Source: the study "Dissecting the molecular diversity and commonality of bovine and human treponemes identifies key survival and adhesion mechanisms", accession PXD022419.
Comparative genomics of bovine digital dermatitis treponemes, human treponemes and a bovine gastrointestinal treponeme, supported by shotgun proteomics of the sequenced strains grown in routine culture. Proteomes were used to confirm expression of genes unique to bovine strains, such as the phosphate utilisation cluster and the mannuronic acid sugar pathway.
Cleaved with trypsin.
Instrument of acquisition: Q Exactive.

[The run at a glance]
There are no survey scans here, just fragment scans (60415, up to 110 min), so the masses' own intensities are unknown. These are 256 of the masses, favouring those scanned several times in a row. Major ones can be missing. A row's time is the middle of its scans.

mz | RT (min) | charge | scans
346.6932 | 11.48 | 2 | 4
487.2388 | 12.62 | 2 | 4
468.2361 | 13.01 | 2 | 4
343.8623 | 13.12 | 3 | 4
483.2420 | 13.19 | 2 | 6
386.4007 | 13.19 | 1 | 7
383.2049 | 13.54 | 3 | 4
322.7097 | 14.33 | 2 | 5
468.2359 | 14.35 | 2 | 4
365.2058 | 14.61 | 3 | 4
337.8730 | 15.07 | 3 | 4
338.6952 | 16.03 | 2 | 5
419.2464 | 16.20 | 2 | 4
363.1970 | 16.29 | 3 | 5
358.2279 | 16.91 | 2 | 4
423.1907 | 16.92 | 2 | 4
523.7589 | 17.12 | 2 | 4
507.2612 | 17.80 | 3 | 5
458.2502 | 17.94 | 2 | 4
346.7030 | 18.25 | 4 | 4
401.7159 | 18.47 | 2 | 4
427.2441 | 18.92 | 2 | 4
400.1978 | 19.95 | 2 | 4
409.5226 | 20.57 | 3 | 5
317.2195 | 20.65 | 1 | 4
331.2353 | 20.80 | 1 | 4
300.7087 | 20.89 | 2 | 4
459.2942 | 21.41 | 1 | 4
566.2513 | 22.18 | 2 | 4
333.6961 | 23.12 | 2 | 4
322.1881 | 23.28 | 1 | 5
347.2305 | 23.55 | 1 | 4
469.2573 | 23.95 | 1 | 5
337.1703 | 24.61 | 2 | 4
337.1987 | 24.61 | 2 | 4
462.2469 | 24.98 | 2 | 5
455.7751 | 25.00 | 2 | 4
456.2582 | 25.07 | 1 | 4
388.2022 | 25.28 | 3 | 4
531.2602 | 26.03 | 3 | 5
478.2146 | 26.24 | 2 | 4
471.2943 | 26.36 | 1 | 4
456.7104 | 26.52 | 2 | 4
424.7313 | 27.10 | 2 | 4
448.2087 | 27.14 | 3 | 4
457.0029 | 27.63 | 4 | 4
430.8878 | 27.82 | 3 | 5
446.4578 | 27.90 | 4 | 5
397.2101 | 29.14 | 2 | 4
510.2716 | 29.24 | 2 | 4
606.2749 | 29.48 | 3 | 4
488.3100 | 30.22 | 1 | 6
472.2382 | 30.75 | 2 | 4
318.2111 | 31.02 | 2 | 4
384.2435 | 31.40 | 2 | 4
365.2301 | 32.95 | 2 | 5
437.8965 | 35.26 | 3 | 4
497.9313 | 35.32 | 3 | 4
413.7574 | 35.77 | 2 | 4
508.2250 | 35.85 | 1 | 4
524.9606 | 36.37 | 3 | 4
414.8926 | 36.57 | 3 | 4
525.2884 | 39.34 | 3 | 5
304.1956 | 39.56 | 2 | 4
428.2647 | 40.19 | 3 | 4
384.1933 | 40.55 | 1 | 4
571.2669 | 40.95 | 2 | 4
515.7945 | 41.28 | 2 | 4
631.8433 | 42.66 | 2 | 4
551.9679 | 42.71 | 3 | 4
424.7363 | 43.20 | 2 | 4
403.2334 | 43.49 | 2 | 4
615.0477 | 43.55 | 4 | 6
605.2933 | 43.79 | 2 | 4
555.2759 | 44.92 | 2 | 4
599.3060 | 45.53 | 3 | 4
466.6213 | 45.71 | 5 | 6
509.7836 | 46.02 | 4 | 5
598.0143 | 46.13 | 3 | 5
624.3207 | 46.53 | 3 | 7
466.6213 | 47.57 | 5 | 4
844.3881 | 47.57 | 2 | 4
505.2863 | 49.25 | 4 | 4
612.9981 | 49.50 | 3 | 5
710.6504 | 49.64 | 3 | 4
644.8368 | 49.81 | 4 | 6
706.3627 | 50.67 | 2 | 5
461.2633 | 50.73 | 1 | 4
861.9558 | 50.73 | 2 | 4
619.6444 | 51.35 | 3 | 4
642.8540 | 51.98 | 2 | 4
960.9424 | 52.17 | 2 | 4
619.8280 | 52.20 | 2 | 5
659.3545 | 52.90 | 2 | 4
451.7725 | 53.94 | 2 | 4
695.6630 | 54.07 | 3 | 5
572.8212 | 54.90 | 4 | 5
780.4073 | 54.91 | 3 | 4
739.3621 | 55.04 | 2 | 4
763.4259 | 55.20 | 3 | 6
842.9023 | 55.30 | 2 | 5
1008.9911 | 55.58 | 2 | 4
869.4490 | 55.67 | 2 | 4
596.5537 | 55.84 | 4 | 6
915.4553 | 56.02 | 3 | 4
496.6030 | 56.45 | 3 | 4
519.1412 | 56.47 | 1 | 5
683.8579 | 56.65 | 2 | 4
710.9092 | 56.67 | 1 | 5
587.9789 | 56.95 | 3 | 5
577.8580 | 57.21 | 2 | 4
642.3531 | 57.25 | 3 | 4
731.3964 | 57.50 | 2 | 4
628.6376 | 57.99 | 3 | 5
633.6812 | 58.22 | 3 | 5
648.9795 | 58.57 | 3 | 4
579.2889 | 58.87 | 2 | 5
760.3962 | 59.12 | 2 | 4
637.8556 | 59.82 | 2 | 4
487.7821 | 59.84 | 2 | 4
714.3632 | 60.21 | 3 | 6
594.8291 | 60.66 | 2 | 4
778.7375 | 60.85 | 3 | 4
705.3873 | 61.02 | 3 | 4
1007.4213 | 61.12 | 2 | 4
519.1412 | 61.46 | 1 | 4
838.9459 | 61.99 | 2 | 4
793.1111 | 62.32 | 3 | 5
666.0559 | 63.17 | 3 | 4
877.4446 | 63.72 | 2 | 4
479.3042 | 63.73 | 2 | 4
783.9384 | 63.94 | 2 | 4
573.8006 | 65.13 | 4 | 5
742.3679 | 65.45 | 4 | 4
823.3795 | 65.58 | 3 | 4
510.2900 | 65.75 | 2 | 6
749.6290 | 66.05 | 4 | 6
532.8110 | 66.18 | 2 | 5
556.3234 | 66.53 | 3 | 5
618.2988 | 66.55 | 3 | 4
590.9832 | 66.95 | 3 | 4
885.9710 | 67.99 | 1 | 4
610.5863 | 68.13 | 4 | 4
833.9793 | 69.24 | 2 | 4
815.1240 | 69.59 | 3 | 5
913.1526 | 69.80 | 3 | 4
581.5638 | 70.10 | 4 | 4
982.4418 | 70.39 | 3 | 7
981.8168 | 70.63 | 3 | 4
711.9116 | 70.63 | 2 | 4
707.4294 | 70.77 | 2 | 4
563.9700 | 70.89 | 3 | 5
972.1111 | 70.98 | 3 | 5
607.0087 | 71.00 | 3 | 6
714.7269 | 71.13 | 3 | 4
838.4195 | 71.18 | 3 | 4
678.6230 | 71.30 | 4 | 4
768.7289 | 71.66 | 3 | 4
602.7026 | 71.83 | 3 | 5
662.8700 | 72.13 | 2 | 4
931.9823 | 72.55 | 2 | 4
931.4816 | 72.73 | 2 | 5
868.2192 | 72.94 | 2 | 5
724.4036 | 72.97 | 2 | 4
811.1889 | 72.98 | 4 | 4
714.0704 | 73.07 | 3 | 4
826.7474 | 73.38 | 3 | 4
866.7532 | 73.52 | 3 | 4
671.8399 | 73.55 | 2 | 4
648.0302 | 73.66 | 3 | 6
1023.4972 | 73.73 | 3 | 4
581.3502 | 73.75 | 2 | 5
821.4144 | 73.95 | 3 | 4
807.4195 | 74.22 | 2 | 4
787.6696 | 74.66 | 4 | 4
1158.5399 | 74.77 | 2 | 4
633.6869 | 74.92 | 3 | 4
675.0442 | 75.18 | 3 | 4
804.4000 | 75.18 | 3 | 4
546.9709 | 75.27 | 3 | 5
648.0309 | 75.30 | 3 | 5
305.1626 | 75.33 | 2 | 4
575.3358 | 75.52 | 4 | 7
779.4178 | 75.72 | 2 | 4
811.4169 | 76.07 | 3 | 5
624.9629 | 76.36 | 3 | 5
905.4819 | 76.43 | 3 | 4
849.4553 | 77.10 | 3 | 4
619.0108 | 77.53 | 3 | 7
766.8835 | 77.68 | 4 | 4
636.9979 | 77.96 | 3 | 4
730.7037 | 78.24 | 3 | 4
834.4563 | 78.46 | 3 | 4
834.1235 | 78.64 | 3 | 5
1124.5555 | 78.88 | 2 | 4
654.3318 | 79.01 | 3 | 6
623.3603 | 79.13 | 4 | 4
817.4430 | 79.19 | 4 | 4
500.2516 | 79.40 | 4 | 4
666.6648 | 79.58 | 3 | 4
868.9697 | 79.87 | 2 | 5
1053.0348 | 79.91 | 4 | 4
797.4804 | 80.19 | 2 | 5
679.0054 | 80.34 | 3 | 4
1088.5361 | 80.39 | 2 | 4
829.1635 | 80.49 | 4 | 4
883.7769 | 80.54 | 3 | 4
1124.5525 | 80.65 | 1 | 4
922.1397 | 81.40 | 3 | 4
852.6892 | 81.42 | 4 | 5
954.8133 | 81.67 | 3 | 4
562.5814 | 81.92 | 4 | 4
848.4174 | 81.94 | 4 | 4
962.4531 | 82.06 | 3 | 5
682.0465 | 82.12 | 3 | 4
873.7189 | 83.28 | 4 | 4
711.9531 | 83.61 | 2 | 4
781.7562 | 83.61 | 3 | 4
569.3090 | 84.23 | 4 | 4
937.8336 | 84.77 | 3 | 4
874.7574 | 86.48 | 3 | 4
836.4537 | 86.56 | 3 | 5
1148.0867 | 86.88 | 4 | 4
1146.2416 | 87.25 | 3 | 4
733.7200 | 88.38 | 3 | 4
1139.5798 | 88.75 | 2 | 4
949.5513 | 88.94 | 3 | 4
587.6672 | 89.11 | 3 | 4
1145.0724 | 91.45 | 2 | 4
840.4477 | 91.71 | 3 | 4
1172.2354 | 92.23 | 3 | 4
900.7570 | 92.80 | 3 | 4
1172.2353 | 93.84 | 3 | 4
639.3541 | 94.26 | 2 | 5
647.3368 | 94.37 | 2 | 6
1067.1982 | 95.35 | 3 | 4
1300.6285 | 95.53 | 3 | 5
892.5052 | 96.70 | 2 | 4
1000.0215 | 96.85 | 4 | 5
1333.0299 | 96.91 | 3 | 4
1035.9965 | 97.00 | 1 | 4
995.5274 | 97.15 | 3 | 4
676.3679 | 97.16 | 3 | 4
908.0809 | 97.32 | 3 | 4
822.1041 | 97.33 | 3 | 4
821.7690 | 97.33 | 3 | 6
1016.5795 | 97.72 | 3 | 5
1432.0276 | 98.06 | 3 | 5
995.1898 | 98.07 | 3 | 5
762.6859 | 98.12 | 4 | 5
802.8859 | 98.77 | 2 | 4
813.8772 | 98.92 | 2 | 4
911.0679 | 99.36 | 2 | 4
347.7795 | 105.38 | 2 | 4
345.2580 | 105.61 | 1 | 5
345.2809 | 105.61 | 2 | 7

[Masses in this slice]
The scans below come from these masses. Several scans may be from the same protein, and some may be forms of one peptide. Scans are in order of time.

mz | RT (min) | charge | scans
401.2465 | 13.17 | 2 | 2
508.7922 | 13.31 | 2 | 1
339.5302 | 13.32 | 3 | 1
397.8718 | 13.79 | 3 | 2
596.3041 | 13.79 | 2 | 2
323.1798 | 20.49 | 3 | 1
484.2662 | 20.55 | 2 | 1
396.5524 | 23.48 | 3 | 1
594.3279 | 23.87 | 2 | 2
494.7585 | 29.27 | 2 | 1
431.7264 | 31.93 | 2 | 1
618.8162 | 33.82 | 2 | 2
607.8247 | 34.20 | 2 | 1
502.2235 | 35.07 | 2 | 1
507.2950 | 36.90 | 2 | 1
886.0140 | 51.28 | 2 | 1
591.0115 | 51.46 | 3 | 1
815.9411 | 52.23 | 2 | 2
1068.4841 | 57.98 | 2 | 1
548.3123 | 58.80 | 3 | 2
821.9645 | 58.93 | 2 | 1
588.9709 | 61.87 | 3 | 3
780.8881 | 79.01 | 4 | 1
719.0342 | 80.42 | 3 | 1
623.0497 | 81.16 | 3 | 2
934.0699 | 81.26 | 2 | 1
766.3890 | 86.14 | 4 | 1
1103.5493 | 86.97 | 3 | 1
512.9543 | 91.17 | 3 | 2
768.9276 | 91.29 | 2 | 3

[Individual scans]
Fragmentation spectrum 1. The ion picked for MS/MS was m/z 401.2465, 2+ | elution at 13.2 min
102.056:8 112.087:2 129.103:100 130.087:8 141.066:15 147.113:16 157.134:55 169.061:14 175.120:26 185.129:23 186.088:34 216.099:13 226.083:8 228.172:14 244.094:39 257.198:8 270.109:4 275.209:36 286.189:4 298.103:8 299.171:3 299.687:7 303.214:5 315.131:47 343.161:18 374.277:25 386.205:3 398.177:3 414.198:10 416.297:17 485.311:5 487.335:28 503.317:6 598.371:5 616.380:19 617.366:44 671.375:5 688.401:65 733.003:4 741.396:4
Fragment assignments:
Imm-E 102.056
y1-H2O 129.103
y1-NH3 130.087
y1 147.113
a2 157.134
b2 185.129
y2-H2O 257.198
y2 275.209
b3 299.171
int ANE 315.131
int NEV 343.161
y3 374.277
int ANEV 414.198
y4-H2O 485.311
y4 503.317
y5 617.366
y6-NH3 671.375
y6 688.401
Matches:
* LANEVKK, probability 99%
From: HAMP domain protein (TPHV1_70002, A0A0B7GWS7, Treponema phagedenis)

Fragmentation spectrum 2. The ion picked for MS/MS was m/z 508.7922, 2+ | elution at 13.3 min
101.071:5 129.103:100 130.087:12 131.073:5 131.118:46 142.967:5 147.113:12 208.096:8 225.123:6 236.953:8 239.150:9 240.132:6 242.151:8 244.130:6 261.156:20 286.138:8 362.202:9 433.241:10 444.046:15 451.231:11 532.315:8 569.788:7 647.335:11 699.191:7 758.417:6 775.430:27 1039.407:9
Fragment assignments:
Imm-Q 101.071
y1-H2O 129.103
y1-NH3 130.087
y1 147.113
b2-NH3 225.123
b2 242.151
y2-NH3 244.130
y2 261.156
int DVA 286.138
y3 362.202
y4 433.241
y5 532.315
y6 647.335
y7 775.430
Matches:
* IQKDVATNK, probability 99%
From: HAMP domain protein (TPHV1_70002, A0A0B7GWS7, Treponema phagedenis)

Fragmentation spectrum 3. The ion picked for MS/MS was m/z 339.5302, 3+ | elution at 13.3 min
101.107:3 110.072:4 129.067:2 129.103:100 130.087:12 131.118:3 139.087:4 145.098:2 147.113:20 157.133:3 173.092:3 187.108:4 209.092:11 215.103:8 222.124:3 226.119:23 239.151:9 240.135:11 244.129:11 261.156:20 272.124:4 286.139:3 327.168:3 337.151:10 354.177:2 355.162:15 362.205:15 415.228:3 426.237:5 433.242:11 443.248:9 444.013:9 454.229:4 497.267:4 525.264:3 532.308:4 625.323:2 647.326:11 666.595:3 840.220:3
Same neutral mass as scan 2, at another charge and at about the same time. The peaks in common include that scan's y1, y2, y3, y4 and y5.
Fragment assignments:
Imm-K 101.107
y1-H2O 129.103
y1-NH3 130.087
y1 147.113
y3-NH3^2 173.092
y2-NH3 244.129
y2 261.156
int DVA 286.139
y3 362.205
y4-H2O 415.228
y4 433.242
y8-H2O^2 443.248
y5 532.308
Matches:
* IQKDVATNK, probability 99%
From: HAMP domain protein (TPHV1_70002, A0A0B7GWS7, Treponema phagedenis)

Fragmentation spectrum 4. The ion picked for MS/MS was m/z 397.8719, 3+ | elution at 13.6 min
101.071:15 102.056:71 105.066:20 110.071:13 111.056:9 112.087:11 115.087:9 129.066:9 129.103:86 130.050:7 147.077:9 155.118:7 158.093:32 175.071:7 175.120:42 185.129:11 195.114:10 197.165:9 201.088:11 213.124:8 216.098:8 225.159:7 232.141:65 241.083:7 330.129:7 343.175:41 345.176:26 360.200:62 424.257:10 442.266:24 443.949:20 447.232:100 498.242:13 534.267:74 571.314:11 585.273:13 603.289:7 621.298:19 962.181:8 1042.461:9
Fragment assignments:
Imm-Q 101.071
Imm-E 102.056
Imm-R-NH3 112.087
int SS-CO 147.077
y1-NH3 158.093
int SS 175.071
y1 175.120
int LA 185.129
int AE 201.088
b4-NH3^2 213.124
int SQ 216.098
b2-NH3 225.159
y2 232.141
int AEE 330.129
y3-NH3 343.175
y3 360.200
b4-H2O 424.257
b4 442.266
y4 447.232
y5 534.267
b5 571.314
y6-H2O 603.289
y6 621.298
Matches:
* KLAEESSSQGR, probability 99%
From: HAMP domain protein (TPHV1_70002, A0A0B7GWS7, Treponema phagedenis)

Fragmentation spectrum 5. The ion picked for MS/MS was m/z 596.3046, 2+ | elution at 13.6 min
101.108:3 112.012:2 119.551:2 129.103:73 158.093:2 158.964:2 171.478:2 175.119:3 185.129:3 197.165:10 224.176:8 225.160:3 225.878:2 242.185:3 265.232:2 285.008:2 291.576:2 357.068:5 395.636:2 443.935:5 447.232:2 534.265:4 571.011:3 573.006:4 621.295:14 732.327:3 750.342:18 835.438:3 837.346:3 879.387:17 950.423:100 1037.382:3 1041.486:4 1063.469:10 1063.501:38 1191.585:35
The same neutral mass as scan 4, in a different charge state and at about the same time. Recurring here: scan 4's y1, y4, y5 and y6.
Fragment assignments:
a1 101.108
y1-NH3 158.093
y1 175.119
int LA 185.129
b2-H2O 224.176
b2-NH3 225.160
b2 242.185
y4 447.232
y5 534.265
y6 621.295
y7-H2O 732.327
y7 750.342
y8 879.387
y9 950.423
y10 1063.501
Matches:
* KLAEESSSQGR, probability 99%
From: HAMP domain protein (TPHV1_70002, A0A0B7GWS7, Treponema phagedenis)

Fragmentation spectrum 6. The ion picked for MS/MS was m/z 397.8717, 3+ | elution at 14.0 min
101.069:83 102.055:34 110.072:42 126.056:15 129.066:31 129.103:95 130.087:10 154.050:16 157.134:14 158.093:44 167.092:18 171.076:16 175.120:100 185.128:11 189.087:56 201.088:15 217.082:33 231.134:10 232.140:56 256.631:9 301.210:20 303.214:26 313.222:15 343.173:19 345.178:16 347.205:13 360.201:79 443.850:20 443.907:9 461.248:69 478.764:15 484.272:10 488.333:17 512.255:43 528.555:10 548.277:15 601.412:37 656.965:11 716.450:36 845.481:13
Fragment assignments:
Imm-E 102.055
y1-NH3 158.093
y1 175.120
y2 232.140
b3 313.222
y3-NH3 343.173
y3 360.201
y4 461.248
y5 548.277
Matches:
* KLAEDSSTQGR, probability 99%
From: a variant or close relative of HAMP domain protein (TPHV1_70002, A0A0B7GWS7, Treponema phagedenis)

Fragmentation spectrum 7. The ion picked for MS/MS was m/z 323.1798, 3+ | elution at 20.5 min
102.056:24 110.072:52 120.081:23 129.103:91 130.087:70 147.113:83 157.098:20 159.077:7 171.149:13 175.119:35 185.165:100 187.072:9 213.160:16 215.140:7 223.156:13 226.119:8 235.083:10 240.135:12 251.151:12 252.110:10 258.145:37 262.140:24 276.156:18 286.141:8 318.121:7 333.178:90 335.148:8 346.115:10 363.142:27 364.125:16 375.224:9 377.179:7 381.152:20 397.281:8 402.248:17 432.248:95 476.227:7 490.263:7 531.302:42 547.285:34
Fragment assignments:
Imm-E 102.056
Imm-H 110.072
y1-H2O 129.103
y1-NH3 130.087
y1 147.113
y2 262.140
int ENH-H2O 363.142
y3 375.224
int ENH 381.152
Matches:
* VENHLIDK, probability 90%
From: HAMP domain protein (TPHV1_70002, A0A0B7GWS7, Treponema phagedenis)

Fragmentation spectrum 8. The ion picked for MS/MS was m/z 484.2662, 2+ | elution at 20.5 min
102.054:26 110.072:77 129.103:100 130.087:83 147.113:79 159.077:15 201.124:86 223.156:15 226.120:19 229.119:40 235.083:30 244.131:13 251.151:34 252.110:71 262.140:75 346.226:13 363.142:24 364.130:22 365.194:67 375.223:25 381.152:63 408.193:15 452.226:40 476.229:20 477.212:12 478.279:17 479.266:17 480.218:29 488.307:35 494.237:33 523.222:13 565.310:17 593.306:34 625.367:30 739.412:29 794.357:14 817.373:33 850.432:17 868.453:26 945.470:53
The same neutral mass as scan 7, at another charge and at about the same time. Recurring here: that scan's y1, y2 and y3.
Fragment assignments:
Imm-E 102.054
Imm-H 110.072
y1-H2O 129.103
y1-NH3 130.087
y1 147.113
a2 201.124
int HL-CO 223.156
b2 229.119
y2-H2O 244.131
int HL 251.151
int NH 252.110
y2 262.140
int ENH-H2O 363.142
int NHL 365.194
y3 375.223
int ENH 381.152
a4 452.226
int NHLI 478.279
b4 480.218
y4 488.307
int ENHL 494.237
a5 565.310
b5 593.306
y5 625.367
y6 739.412
y7-H2O 850.432
y7 868.453
Matches:
* VENHLIDK, probability 99%
From: HAMP domain protein (TPHV1_70002, A0A0B7GWS7, Treponema phagedenis)

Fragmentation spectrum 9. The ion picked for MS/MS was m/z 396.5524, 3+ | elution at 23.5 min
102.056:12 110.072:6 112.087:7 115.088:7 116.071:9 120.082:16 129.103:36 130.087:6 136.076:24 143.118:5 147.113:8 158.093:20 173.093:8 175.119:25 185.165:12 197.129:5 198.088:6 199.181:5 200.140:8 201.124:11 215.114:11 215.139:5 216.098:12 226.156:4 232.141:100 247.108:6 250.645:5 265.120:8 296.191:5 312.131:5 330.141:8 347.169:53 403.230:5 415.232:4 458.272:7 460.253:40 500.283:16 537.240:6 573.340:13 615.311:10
Fragment assignments:
Imm-E 102.056
Imm-R-NH3 112.087
y1-NH3 158.093
int TA 173.093
y1 175.119
int NT-H2O 198.088
b2 200.140
y2-NH3 215.114
int NT 216.098
y2 232.141
y3-NH3 330.141
y3 347.169
b4 415.232
y4 460.253
y5 573.340
b6 615.311
Matches:
* AKNTAEIIDGR, probability 98%
From: HAMP domain protein (TPHV1_70002, A0A0B7GWS7, Treponema phagedenis)

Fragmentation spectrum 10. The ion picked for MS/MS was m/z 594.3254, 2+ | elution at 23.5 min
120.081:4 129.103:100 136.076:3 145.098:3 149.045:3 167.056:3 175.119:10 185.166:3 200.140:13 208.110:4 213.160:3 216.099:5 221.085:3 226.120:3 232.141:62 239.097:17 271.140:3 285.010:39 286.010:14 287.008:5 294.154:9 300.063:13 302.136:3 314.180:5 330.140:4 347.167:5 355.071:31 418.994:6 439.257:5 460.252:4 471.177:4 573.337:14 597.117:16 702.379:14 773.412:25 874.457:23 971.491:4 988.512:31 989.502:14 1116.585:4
The same neutral mass as scan 9, in a different charge state and at about the same time. Recurring here: that scan's b2, y1, y2, y3, y4 and y5.
Fragment assignments:
y1 175.119
b2 200.140
int NT 216.099
y2 232.141
int TAE 302.136
b3 314.180
y3-NH3 330.140
y3 347.167
y4 460.252
y5 573.337
y6 702.379
y7 773.412
y8 874.457
y9-NH3 971.491
y9 988.512
y10 1116.585
Matches:
* AKNTAEIIDGR, probability 99%
From: HAMP domain protein (TPHV1_70002, A0A0B7GWS7, Treponema phagedenis)

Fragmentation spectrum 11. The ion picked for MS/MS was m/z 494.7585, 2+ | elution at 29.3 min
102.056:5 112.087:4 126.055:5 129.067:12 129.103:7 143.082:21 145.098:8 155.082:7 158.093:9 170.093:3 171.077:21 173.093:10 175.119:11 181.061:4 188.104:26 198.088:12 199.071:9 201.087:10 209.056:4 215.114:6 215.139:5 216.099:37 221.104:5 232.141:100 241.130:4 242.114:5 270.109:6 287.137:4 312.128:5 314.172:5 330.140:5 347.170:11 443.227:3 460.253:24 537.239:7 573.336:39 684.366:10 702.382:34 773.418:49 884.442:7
Relative to scan 9, the neutral mass is about 199.13 Da lighter. The peaks in common include that scan's y1, y2, y3, y4 and y5. Shifted by that mass: that scan's b4 to 216.099 (b2 here).
Fragment assignments:
Imm-E 102.056
Imm-R-NH3 112.087
int TA-CO 145.098
int TA-H2O 155.082
y1-NH3 158.093
int TA 173.093
y1 175.119
a2 188.104
b2-H2O 198.088
b2-NH3 199.071
int AE 201.087
y2-NH3 215.114
b2 216.099
y2 232.141
b3-NH3 270.109
b3 287.137
int AEI 314.172
y3-NH3 330.140
y3 347.170
y4-NH3 443.227
y4 460.253
y5 573.336
y6-H2O 684.366
y6 702.382
y7 773.418
Matches:
* NTAEIIDGR, probability 99%
From: HAMP domain protein (TPHV1_70002, A0A0B7GWS7, Treponema phagedenis)

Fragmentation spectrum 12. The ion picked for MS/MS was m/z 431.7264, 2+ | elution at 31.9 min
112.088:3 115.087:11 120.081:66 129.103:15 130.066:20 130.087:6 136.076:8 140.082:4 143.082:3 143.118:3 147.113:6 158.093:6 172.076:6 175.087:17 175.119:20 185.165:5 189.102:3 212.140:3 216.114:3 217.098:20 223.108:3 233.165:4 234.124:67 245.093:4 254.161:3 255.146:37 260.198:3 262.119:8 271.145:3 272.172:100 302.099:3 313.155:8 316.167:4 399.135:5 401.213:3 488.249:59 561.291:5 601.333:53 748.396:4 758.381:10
Fragment assignments:
Imm-R-NH3 112.088
Imm-F 120.081
y1-NH3 158.093
y1 175.119
a2 234.124
b2-NH3 245.093
y2-H2O 254.161
y2-NH3 255.146
b2 262.119
y2 272.172
y3 401.213
y4 488.249
y5 601.333
y6 748.396
Matches:
* NFISEPR, probability 99%
From: HAMP domain protein (TPHV1_70002, A0A0B7GWS7, Treponema phagedenis)

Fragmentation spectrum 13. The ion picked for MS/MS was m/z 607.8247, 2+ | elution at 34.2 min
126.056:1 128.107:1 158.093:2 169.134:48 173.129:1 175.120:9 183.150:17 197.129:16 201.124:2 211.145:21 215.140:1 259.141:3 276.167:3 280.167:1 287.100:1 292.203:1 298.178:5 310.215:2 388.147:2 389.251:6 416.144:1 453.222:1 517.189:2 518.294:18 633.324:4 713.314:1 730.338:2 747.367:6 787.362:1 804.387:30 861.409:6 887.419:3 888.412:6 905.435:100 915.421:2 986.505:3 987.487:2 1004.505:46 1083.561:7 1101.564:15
Fragment assignments:
y1-NH3 158.093
int PV-CO 169.134
int VT-CO 173.129
y1 175.120
a2 183.150
int PV 197.129
int VT 201.124
b2 211.145
int IT 215.140
y2-NH3 259.141
y2 276.167
int PVT-H2O 280.167
int GND 287.100
b3-H2O 292.203
int PVT 298.178
b3 310.215
int TGND 388.147
y3 389.251
int GNDE 416.144
y8^2 453.222
y4 518.294
y5 633.324
y6-NH3 730.338
y6 747.367
y7-NH3 787.362
y7 804.387
y8-H2O 887.419
y8-NH3 888.412
y8 905.435
y9-NH3 987.487
y9 1004.505
y10 1101.564
Matches:
* LPVTGNDEITR, probability 99%
From: HAMP domain protein (TPHV1_70002, A0A0B7GWS7, Treponema phagedenis)

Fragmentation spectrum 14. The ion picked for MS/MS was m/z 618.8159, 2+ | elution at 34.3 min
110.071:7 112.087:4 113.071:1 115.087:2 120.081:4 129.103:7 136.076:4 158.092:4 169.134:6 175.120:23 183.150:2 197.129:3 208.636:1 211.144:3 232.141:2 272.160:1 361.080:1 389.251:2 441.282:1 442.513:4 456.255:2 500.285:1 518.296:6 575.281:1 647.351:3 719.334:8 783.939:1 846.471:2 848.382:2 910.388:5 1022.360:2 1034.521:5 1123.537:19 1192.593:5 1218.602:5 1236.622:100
Against scan 13, this peptide measures about 21.98 Da heavier. Shared peaks include scan 13's b2, y1, y3 and y4. Shifted by that mass: that scan's y10 to 1123.537.
Fragment assignments:
Imm-R-NH3 112.087
y1-NH3 158.092
y1 175.120
a2 183.150
b2 211.144
y3 389.251
y4-H2O 500.285
y4 518.296
b7 719.334
b8 848.382
y8-NH3 910.388
y10 1123.537
precursor 1236.622
Matches:
* LPVTGNDEITR with a sodium ion in place of a proton (+21.982 Da); the site is not settled, probability 90%
From: HAMP domain protein (TPHV1_70002, A0A0B7GWS7, Treponema phagedenis)

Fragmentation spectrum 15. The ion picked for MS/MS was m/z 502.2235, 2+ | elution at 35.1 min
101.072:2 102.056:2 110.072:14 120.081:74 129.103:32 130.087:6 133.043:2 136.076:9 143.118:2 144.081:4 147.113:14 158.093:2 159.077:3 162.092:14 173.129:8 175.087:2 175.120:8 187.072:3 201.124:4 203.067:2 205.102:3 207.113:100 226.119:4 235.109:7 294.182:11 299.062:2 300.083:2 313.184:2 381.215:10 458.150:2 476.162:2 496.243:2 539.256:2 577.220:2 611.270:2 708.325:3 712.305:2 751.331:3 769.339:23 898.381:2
Fragment assignments:
Imm-F 120.081
y1-H2O 129.103
y1-NH3 130.087
y1 147.113
int GT 159.077
int DS 203.067
a2 207.113
b2 235.109
y2 294.182
y3 381.215
y4 496.243
y5 611.270
y7-H2O 751.331
y7 769.339
Matches:
* SFGTDDSFK, probability 99%
From: Transcription antitermination protein NusB (nusB, A0A0B7GU81, Treponema phagedenis)

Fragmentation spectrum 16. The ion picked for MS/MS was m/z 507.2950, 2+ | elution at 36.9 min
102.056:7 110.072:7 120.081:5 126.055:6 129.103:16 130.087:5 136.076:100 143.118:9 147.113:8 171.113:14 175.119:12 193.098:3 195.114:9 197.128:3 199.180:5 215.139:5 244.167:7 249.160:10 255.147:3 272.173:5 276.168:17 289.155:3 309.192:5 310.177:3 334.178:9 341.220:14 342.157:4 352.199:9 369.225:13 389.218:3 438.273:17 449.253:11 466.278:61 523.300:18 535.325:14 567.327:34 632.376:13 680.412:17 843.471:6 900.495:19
Fragment assignments:
Imm-Y 136.076
a2 143.118
b2 171.113
y1 175.119
int PP 195.114
int IT-H2O 197.128
int IT 215.139
y2-NH3 255.147
y2 272.173
b3 334.178
y3-NH3 352.199
y3 369.225
y4-NH3 449.253
y4 466.278
y5 567.327
y6 680.412
y7 843.471
y8 900.495
Matches:
* IGYITPPPR, probability 99%
From: HAMP domain protein (TPHV1_70002, A0A0B7GWS7, Treponema phagedenis)

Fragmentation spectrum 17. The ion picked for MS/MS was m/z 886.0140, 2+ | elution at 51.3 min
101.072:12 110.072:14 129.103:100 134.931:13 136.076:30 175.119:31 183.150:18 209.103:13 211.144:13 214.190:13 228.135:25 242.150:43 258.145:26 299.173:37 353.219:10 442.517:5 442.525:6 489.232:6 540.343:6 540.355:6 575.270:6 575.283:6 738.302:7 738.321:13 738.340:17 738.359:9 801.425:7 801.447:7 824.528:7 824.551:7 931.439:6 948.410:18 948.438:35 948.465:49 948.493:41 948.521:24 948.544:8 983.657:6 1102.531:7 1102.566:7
Fragment assignments:
Imm-Q 101.072
y1-H2O 129.103
Imm-Y 136.076
a2 214.190
y2-NH3 258.145
int QVA 299.173
b3-NH3 353.219
int PIYD 489.232
b5 540.355
y5 575.283
y6 738.340
y8-NH3 931.439
y8 948.465
Matches:
* KLQVAIAVPIYDANQK, probability 90%
From: HAMP domain protein (TPHV1_70002, A0A0B7GWS7, Treponema phagedenis)

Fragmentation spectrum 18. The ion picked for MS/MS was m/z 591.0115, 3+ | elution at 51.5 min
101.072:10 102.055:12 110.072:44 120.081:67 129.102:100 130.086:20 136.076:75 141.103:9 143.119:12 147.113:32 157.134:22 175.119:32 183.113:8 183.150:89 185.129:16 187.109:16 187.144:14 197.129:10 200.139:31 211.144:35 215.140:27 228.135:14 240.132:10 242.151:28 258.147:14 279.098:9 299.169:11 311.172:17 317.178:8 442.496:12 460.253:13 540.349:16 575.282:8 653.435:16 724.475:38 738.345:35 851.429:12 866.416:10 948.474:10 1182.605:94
Same neutral mass as scan 17, in a different charge state and at about the same time. Recurring here: that scan's b5, y5, y6 and y8.
Fragment assignments:
Imm-Q 101.072
y1-H2O 129.102
y1-NH3 130.086
Imm-Y 136.076
y1 147.113
y2-NH3 258.147
y4 460.253
b5 540.349
y5 575.282
b6 653.435
b7 724.475
y6 738.345
y7 851.429
y8 948.474
Matches:
* KLQVAIAVPIYDANQK, probability 99%
From: HAMP domain protein (TPHV1_70002, A0A0B7GWS7, Treponema phagedenis)

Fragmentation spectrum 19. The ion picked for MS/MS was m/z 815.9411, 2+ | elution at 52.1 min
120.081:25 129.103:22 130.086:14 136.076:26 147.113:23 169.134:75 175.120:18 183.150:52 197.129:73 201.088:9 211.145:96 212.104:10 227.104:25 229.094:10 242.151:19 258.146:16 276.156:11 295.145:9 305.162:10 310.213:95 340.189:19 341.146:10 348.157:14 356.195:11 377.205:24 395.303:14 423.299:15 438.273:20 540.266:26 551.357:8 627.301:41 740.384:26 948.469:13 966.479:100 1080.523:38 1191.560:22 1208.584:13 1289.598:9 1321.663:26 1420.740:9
Fragment assignments:
y1-H2O 129.103
y1-NH3 130.086
Imm-Y 136.076
y1 147.113
int PV-CO 169.134
a2 183.150
int PV 197.129
b2 211.145
int NP 212.104
int PE 227.104
int LQ 242.151
y2-H2O 258.146
y2 276.156
b3 310.213
int PEL 340.189
int NPE 341.146
int LQN 356.195
y3 377.205
a4 395.303
b4 423.299
int PVLQ 438.273
y4 540.266
b5 551.357
y5 627.301
y6 740.384
y8-H2O 948.469
y8 966.479
y9 1080.523
y10-NH3 1191.560
y10 1208.584
y11 1321.663
y12 1420.740
Matches:
* LPVLQNPELSYTEK, probability 99%
From: HAMP domain protein (TPHV1_70002, A0A0B7GWS7, Treponema phagedenis)

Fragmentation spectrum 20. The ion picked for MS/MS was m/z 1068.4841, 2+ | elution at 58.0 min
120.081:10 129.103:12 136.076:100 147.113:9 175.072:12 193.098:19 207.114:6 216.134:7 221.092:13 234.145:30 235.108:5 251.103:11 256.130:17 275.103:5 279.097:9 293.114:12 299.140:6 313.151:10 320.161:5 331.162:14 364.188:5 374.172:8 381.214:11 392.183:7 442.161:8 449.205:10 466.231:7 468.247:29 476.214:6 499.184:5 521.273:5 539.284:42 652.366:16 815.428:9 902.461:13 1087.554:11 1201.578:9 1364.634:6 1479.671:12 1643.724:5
Fragment assignments:
Imm-F 120.081
y1-H2O 129.103
Imm-Y 136.076
y1 147.113
b2 175.072
int GY-CO 193.098
int SF-CO 207.114
y2-H2O 216.134
int GY 221.092
y2 234.145
int SF 235.108
int SY 251.103
b3-H2O 256.130
int YD 279.097
b4-H2O 313.151
int VGY 320.161
b4 331.162
y3-NH3 364.188
y3 381.214
int YYD 442.161
y4 468.247
b5-H2O 476.214
int GYYD 499.184
y5-H2O 521.273
y5 539.284
y6 652.366
y7 815.428
y8 902.461
y10 1087.554
y11 1201.578
y12 1364.634
y13 1479.671
Matches:
* SSVGYYDYNGQSYIASFSK, probability 99%
From: HAMP domain protein (TPHV1_70002, A0A0B7GWS7, Treponema phagedenis)

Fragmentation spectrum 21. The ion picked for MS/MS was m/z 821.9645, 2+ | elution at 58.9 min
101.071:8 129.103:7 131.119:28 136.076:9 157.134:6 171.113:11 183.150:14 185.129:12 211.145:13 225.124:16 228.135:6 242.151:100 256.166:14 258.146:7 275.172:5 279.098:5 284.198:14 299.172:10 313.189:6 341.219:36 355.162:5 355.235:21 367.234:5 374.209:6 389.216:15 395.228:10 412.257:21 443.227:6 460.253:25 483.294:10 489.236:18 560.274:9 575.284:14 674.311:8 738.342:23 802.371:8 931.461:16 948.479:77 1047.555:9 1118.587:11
Against scan 18, the neutral mass is about 128.10 Da lighter. The peaks in common include that scan's y4, y5, y6 and y8. Moved by the same mass: that scan's b5 to 412.257 (b4 here).
Fragment assignments:
Imm-Q 101.071
y1-H2O 129.103
Imm-Y 136.076
int AI-CO 157.134
int VA 171.113
int PI-CO 183.150
int AI 185.129
int PI 211.145
b2-NH3 225.124
int QV 228.135
b2 242.151
int AIA 256.166
y2-NH3 258.146
y2 275.172
int YD 279.098
int VAI 284.198
int QVA 299.172
b3 341.219
int VAIA 355.235
int PIY 374.209
y3 389.216
b4-NH3 395.228
b4 412.257
y4-NH3 443.227
y4 460.253
int PIYD 489.236
int PIYDA 560.274
y5 575.284
y6 738.342
y8-NH3 931.461
y8 948.479
y9 1047.555
y10 1118.587
Matches:
* LQVAIAVPIYDANQK, probability 99%
From: HAMP domain protein (TPHV1_70002, A0A0B7GWS7, Treponema phagedenis)

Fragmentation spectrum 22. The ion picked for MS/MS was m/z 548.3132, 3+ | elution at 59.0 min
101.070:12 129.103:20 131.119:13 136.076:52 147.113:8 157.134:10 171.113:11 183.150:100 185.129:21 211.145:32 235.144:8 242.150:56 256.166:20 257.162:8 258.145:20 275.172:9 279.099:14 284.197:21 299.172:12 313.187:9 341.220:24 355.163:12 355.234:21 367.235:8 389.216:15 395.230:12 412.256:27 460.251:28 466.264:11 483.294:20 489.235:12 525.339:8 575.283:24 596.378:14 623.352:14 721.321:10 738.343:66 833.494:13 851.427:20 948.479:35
Same neutral mass as scan 21, at another charge and at about the same time. Shared peaks include scan 21's b3, b4, y2, y3, y4, y5, y6 and y8.
Fragment assignments:
Imm-Q 101.070
y1-H2O 129.103
Imm-Y 136.076
y1 147.113
int AI-CO 157.134
int VA 171.113
int PI-CO 183.150
int AI 185.129
int PI 211.145
b2 242.150
int AIA 256.166
y2-H2O 257.162
y2-NH3 258.145
y2 275.172
int YD 279.099
int VAI 284.197
int QVA 299.172
b3 341.220
int VAIA 355.234
y3 389.216
b4-NH3 395.230
b4 412.256
y4 460.251
int PIYD 489.235
b5 525.339
y5 575.283
b6 596.378
y6-NH3 721.321
y6 738.343
y7 851.427
y8 948.479
Matches:
* LQVAIAVPIYDANQK, probability 99%
From: HAMP domain protein (TPHV1_70002, A0A0B7GWS7, Treponema phagedenis)

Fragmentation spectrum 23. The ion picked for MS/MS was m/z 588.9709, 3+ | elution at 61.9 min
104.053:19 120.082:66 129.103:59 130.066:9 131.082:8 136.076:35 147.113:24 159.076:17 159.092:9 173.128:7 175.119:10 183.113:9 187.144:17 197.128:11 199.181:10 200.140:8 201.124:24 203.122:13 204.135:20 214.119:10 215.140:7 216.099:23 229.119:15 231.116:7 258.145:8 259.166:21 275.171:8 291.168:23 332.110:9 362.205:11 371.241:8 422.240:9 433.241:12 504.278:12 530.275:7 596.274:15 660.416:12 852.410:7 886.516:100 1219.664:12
Fragment assignments:
Imm-F 120.082
y1-H2O 129.103
y1 147.113
Imm-W 159.092
a2 201.124
y2 204.135
int AAA 214.119
int ASG 216.099
b2 229.119
y3 291.168
y4 362.205
y5 433.241
y6 504.278
Matches:
* IDISDRDWFIAAASGK, probability 90%
From: HAMP domain protein (TPHV1_70002, A0A0B7GWS7, Treponema phagedenis)

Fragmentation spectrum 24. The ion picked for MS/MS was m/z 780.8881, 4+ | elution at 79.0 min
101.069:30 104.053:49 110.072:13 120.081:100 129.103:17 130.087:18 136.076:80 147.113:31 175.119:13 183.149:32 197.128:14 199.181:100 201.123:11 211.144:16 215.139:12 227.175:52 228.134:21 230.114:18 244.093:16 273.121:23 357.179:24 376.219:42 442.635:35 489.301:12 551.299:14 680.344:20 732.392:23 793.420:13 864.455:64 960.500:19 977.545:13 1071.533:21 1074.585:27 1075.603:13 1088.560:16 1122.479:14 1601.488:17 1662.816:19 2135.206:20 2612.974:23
Fragment assignments:
Imm-Q 101.069
Imm-M 104.053
y1-H2O 129.103
y1-NH3 130.087
y1 147.113
a2 199.181
b2 227.175
int GAV 228.134
int SNA 273.121
int VQE 357.179
y3 376.219
y4 489.301
y6 732.392
y8 960.500
y9-NH3 1071.533
y9 1088.560
Matches:
* IITDSMNEMASGAVQISNAVQEVNEITQK, probability 90%
From: HAMP domain protein (TPHV1_70002, A0A0B7GWS7, Treponema phagedenis)

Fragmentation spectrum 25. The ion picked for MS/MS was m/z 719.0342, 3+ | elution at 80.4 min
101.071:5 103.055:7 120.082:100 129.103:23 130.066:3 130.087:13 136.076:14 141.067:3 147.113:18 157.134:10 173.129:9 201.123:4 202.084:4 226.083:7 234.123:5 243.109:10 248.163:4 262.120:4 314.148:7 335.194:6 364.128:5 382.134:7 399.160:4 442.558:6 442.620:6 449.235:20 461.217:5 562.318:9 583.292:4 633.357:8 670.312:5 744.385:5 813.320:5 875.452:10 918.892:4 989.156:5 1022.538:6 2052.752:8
Fragment assignments:
a1 101.071
Imm-F 120.082
y1-H2O 129.103
y1-NH3 130.087
y1 147.113
int SL-CO 173.129
int SL 201.123
int NS 202.084
b2-NH3 226.083
int NF-CO 234.123
b2 243.109
y2 248.163
int NF 262.120
int NQA 314.148
y3 335.194
b4-H2O 399.160
y4 449.235
int FNQA 461.217
y5 562.318
b6-H2O 583.292
y6 633.357
b7-H2O 670.312
y7-NH3 744.385
y8 875.452
y9 1022.538
Matches:
* QNSSLASLANFFNQAINSTK, probability 90%
From: HAMP domain protein (TPHV1_70002, A0A0B7GWS7, Treponema phagedenis)

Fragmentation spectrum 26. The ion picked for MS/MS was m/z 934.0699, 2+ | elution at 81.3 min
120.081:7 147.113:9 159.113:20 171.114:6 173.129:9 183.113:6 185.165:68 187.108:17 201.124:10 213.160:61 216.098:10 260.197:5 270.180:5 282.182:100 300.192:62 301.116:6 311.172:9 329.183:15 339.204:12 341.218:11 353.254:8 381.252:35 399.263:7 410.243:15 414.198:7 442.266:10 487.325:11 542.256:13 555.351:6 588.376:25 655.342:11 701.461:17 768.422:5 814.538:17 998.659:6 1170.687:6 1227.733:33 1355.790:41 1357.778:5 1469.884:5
Fragment assignments:
y1 147.113
int SV-CO 159.113
int LG 171.114
int IS-CO 173.129
int IS-H2O 183.113
a2 185.165
int SV 187.108
int IS 201.124
b2 213.160
int TN 216.098
y2 260.197
int VLG 270.180
b3-H2O 282.182
b3 300.192
int AGGD 301.116
int LTN-H2O 311.172
int LTN 329.183
int NLI 341.218
b4-H2O 381.252
b4 399.263
int LLTN 442.266
y4 487.325
y5 588.376
y6 701.461
y7 814.538
y9 998.659
y12 1227.733
y14 1355.790
Matches:
* VISVLGAGGDALLLTNLIK, probability 99%
From: HAMP domain protein (TPHV1_70002, A0A0B7GWS7, Treponema phagedenis)

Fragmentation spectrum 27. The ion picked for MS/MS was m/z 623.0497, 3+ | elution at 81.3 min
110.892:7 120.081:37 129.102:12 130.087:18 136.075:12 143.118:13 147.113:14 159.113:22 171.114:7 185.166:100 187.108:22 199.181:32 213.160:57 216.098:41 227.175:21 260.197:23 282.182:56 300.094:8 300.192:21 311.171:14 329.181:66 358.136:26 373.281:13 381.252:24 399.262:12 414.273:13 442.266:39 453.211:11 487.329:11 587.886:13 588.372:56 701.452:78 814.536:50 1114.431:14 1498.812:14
Same neutral mass as scan 26, in a different charge state and at about the same time. Recurring here: that scan's b3, b4, y1, y2, y4, y5, y6 and y7.
Fragment assignments:
y1-H2O 129.102
y1-NH3 130.087
int LG-CO 143.118
y1 147.113
int SV-CO 159.113
int LG 171.114
a2 185.166
int SV 187.108
int LL-CO 199.181
b2 213.160
int TN 216.098
int LL 227.175
y2 260.197
b3-H2O 282.182
b3 300.192
int LTN-H2O 311.171
int LTN 329.181
y3 373.281
b4-H2O 381.252
b4 399.262
int LLTN 442.266
y4 487.329
y5 588.372
y6 701.452
y7 814.536
Matches:
* VISVLGAGGDALLLTNLIK, probability 99%
From: HAMP domain protein (TPHV1_70002, A0A0B7GWS7, Treponema phagedenis)

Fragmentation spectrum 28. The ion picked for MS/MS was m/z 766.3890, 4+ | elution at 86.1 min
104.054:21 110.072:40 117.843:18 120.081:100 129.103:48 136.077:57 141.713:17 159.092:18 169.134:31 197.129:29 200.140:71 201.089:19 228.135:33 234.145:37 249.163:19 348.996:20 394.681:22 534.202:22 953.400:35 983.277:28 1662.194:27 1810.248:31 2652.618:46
Fragment assignments: none made
Matches: not identified

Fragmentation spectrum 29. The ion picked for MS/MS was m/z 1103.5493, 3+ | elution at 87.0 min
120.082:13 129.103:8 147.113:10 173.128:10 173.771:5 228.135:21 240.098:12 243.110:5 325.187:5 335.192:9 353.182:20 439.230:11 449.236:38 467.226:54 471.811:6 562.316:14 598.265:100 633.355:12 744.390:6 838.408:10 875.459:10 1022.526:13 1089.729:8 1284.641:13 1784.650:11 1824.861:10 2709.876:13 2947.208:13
Compared with scan 25, this peptide measures about 1153.55 Da heavier. Shared peaks include that scan's y1, y3, y4, y5, y6, y8 and y9.
Fragment assignments:
Imm-F 120.082
y1-H2O 129.103
y1 147.113
int LN 228.135
b2 240.098
int QN 243.110
a3 325.187
y3 335.192
b3 353.182
a4 439.230
y4 449.236
b4 467.226
y5 562.316
b5 598.265
y6 633.355
y7-NH3 744.390
y8 875.459
y9 1022.526
Matches:
* (pyro)-QQLNMIEEGKQNSSLASLANFFNQAINSTK, probability 90%
From: HAMP domain protein (TPHV1_70002, A0A0B7GWS7, Treponema phagedenis)

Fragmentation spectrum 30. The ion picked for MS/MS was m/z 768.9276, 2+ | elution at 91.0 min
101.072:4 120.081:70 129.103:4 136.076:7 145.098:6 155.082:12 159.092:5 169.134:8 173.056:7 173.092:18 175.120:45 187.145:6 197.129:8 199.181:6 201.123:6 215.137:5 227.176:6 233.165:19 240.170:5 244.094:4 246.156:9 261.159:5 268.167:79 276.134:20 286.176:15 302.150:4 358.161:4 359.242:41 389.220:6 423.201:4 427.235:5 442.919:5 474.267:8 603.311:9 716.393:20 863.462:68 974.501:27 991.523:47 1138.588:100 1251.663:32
Fragment assignments:
Imm-Q 101.072
Imm-F 120.081
a2 145.098
b2-H2O 155.082
b2 173.092
y1 175.120
int TI-CO 187.145
int TI-H2O 197.129
int IL-CO 199.181
int TI 215.137
int IL 227.176
int LF-CO 233.165
y2 246.156
int LF 261.159
b3-H2O 268.167
int FQ 276.134
b3 286.176
int LED 358.161
y3 359.242
int LFQ 389.220
int FQF 423.201
y4 474.267
y5 603.311
y6 716.393
y7 863.462
y8-NH3 974.501
y8 991.523
y9 1138.588
y10 1251.663
Matches:
* ATILFQFLEDIAR, probability 99%
From: HAMP domain protein (TPHV1_70002, A0A0B7GWS7, Treponema phagedenis)

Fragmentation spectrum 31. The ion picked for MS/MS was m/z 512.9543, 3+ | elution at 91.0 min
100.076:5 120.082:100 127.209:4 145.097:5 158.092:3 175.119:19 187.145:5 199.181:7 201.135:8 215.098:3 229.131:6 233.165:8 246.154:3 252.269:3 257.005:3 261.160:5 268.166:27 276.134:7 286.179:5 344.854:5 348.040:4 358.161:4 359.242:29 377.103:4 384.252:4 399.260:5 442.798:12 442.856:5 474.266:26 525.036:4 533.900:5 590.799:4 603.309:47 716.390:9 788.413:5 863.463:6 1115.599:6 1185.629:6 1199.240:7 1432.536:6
The same neutral mass as scan 30, in a different charge state and at about the same time. The peaks in common include scan 30's b3, y1, y2, y3, y4, y5, y6 and y7.
Fragment assignments:
Imm-F 120.082
a2 145.097
y1-NH3 158.092
y1 175.119
y2-NH3 229.131
int LF-CO 233.165
y2 246.154
int LF 261.160
b3-H2O 268.166
int FQ 276.134
b3 286.179
int LED 358.161
y3 359.242
b4 399.260
y4 474.266
y5 603.309
y6 716.390
y7 863.463
Matches:
* ATILFQFLEDIAR, probability 99%
From: HAMP domain protein (TPHV1_70002, A0A0B7GWS7, Treponema phagedenis)

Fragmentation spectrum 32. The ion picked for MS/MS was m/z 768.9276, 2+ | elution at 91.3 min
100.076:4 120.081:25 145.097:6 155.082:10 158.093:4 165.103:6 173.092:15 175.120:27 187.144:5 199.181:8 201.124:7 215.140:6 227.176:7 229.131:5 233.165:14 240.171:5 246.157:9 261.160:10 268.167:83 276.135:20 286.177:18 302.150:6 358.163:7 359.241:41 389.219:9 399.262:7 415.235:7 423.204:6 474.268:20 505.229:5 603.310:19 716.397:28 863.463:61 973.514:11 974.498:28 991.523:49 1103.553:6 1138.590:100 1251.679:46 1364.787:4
The same precursor as scan 30 and at about the same time. Shared peaks include that scan's y3, y4, y5, y6, y7, y8, y9 and y10.
Fragment assignments:
Imm-F 120.081
a2 145.097
b2-H2O 155.082
y1-NH3 158.093
b2 173.092
y1 175.120
int TI-CO 187.144
int IL-CO 199.181
int TI 215.140
int IL 227.176
y2-NH3 229.131
int LF-CO 233.165
y2 246.157
int LF 261.160
b3-H2O 268.167
int FQ 276.135
b3 286.177
int LED 358.163
y3 359.241
int LFQ 389.219
b4 399.262
int FQF 423.204
y4 474.268
int FLED 505.229
y5 603.310
y6 716.397
y7 863.463
y8-H2O 973.514
y8-NH3 974.498
y8 991.523
y9 1138.590
y10 1251.679
Matches:
* ATILFQFLEDIAR, probability 99%
From: HAMP domain protein (TPHV1_70002, A0A0B7GWS7, Treponema phagedenis)

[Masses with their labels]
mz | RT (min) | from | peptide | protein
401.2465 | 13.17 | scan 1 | LANEVKK | HAMP domain protein (A0A0B7GWS7)
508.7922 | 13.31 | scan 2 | IQKDVATNK | HAMP domain protein (A0A0B7GWS7)
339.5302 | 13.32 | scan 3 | IQKDVATNK | HAMP domain protein (A0A0B7GWS7)
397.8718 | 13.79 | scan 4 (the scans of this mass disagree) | KLAEESSSQGR | HAMP domain protein (A0A0B7GWS7)
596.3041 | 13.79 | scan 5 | KLAEESSSQGR | HAMP domain protein (A0A0B7GWS7)
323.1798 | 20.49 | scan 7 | VENHLIDK | HAMP domain protein (A0A0B7GWS7)
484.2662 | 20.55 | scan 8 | VENHLIDK | HAMP domain protein (A0A0B7GWS7)
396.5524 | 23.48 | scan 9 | AKNTAEIIDGR | HAMP domain protein (A0A0B7GWS7)
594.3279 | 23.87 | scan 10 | AKNTAEIIDGR | HAMP domain protein (A0A0B7GWS7)
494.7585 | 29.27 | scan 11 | NTAEIIDGR | HAMP domain protein (A0A0B7GWS7)
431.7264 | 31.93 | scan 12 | NFISEPR | HAMP domain protein (A0A0B7GWS7)
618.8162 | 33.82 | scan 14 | LPVTGNDEITR and a sodium ion in place of a proton (+21.982 Da), position not fixed by the fragments | HAMP domain protein (A0A0B7GWS7)
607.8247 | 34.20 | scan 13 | LPVTGNDEITR | HAMP domain protein (A0A0B7GWS7)
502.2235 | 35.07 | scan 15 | SFGTDDSFK | nusB
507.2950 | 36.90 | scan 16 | IGYITPPPR | HAMP domain protein (A0A0B7GWS7)
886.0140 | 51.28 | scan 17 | KLQVAIAVPIYDANQK | HAMP domain protein (A0A0B7GWS7)
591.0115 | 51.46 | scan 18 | KLQVAIAVPIYDANQK | HAMP domain protein (A0A0B7GWS7)
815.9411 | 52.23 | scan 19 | LPVLQNPELSYTEK | HAMP domain protein (A0A0B7GWS7)
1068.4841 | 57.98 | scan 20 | SSVGYYDYNGQSYIASFSK | HAMP domain protein (A0A0B7GWS7)
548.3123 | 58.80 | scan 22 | LQVAIAVPIYDANQK | HAMP domain protein (A0A0B7GWS7)
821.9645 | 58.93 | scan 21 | LQVAIAVPIYDANQK | HAMP domain protein (A0A0B7GWS7)
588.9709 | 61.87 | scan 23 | IDISDRDWFIAAASGK | HAMP domain protein (A0A0B7GWS7)
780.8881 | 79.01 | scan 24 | IITDSMNEMASGAVQISNAVQEVNEITQK | HAMP domain protein (A0A0B7GWS7)
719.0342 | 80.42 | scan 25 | QNSSLASLANFFNQAINSTK | HAMP domain protein (A0A0B7GWS7)
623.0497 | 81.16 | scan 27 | VISVLGAGGDALLLTNLIK | HAMP domain protein (A0A0B7GWS7)
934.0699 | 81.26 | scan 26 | VISVLGAGGDALLLTNLIK | HAMP domain protein (A0A0B7GWS7)
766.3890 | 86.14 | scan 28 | unknown | -
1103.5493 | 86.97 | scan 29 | (pyro)-QQLNMIEEGKQNSSLASLANFFNQAINSTK | HAMP domain protein (A0A0B7GWS7)
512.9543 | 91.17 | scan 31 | ATILFQFLEDIAR | HAMP domain protein (A0A0B7GWS7)
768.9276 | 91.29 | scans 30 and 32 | ATILFQFLEDIAR | HAMP domain protein (A0A0B7GWS7)

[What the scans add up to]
- Scans 1, 2, 3, 4, 5, 6, 7, 8, 9, 10, 11, 12, 13, 14, 16, 17, 18, 19, 20, 21, 22, 23, 24, 25, 26, 27, 29, 30, 31 and 32: 20 peptides of HAMP domain protein (TPHV1_70002, A0A0B7GWS7, Treponema phagedenis) or of its close relatives.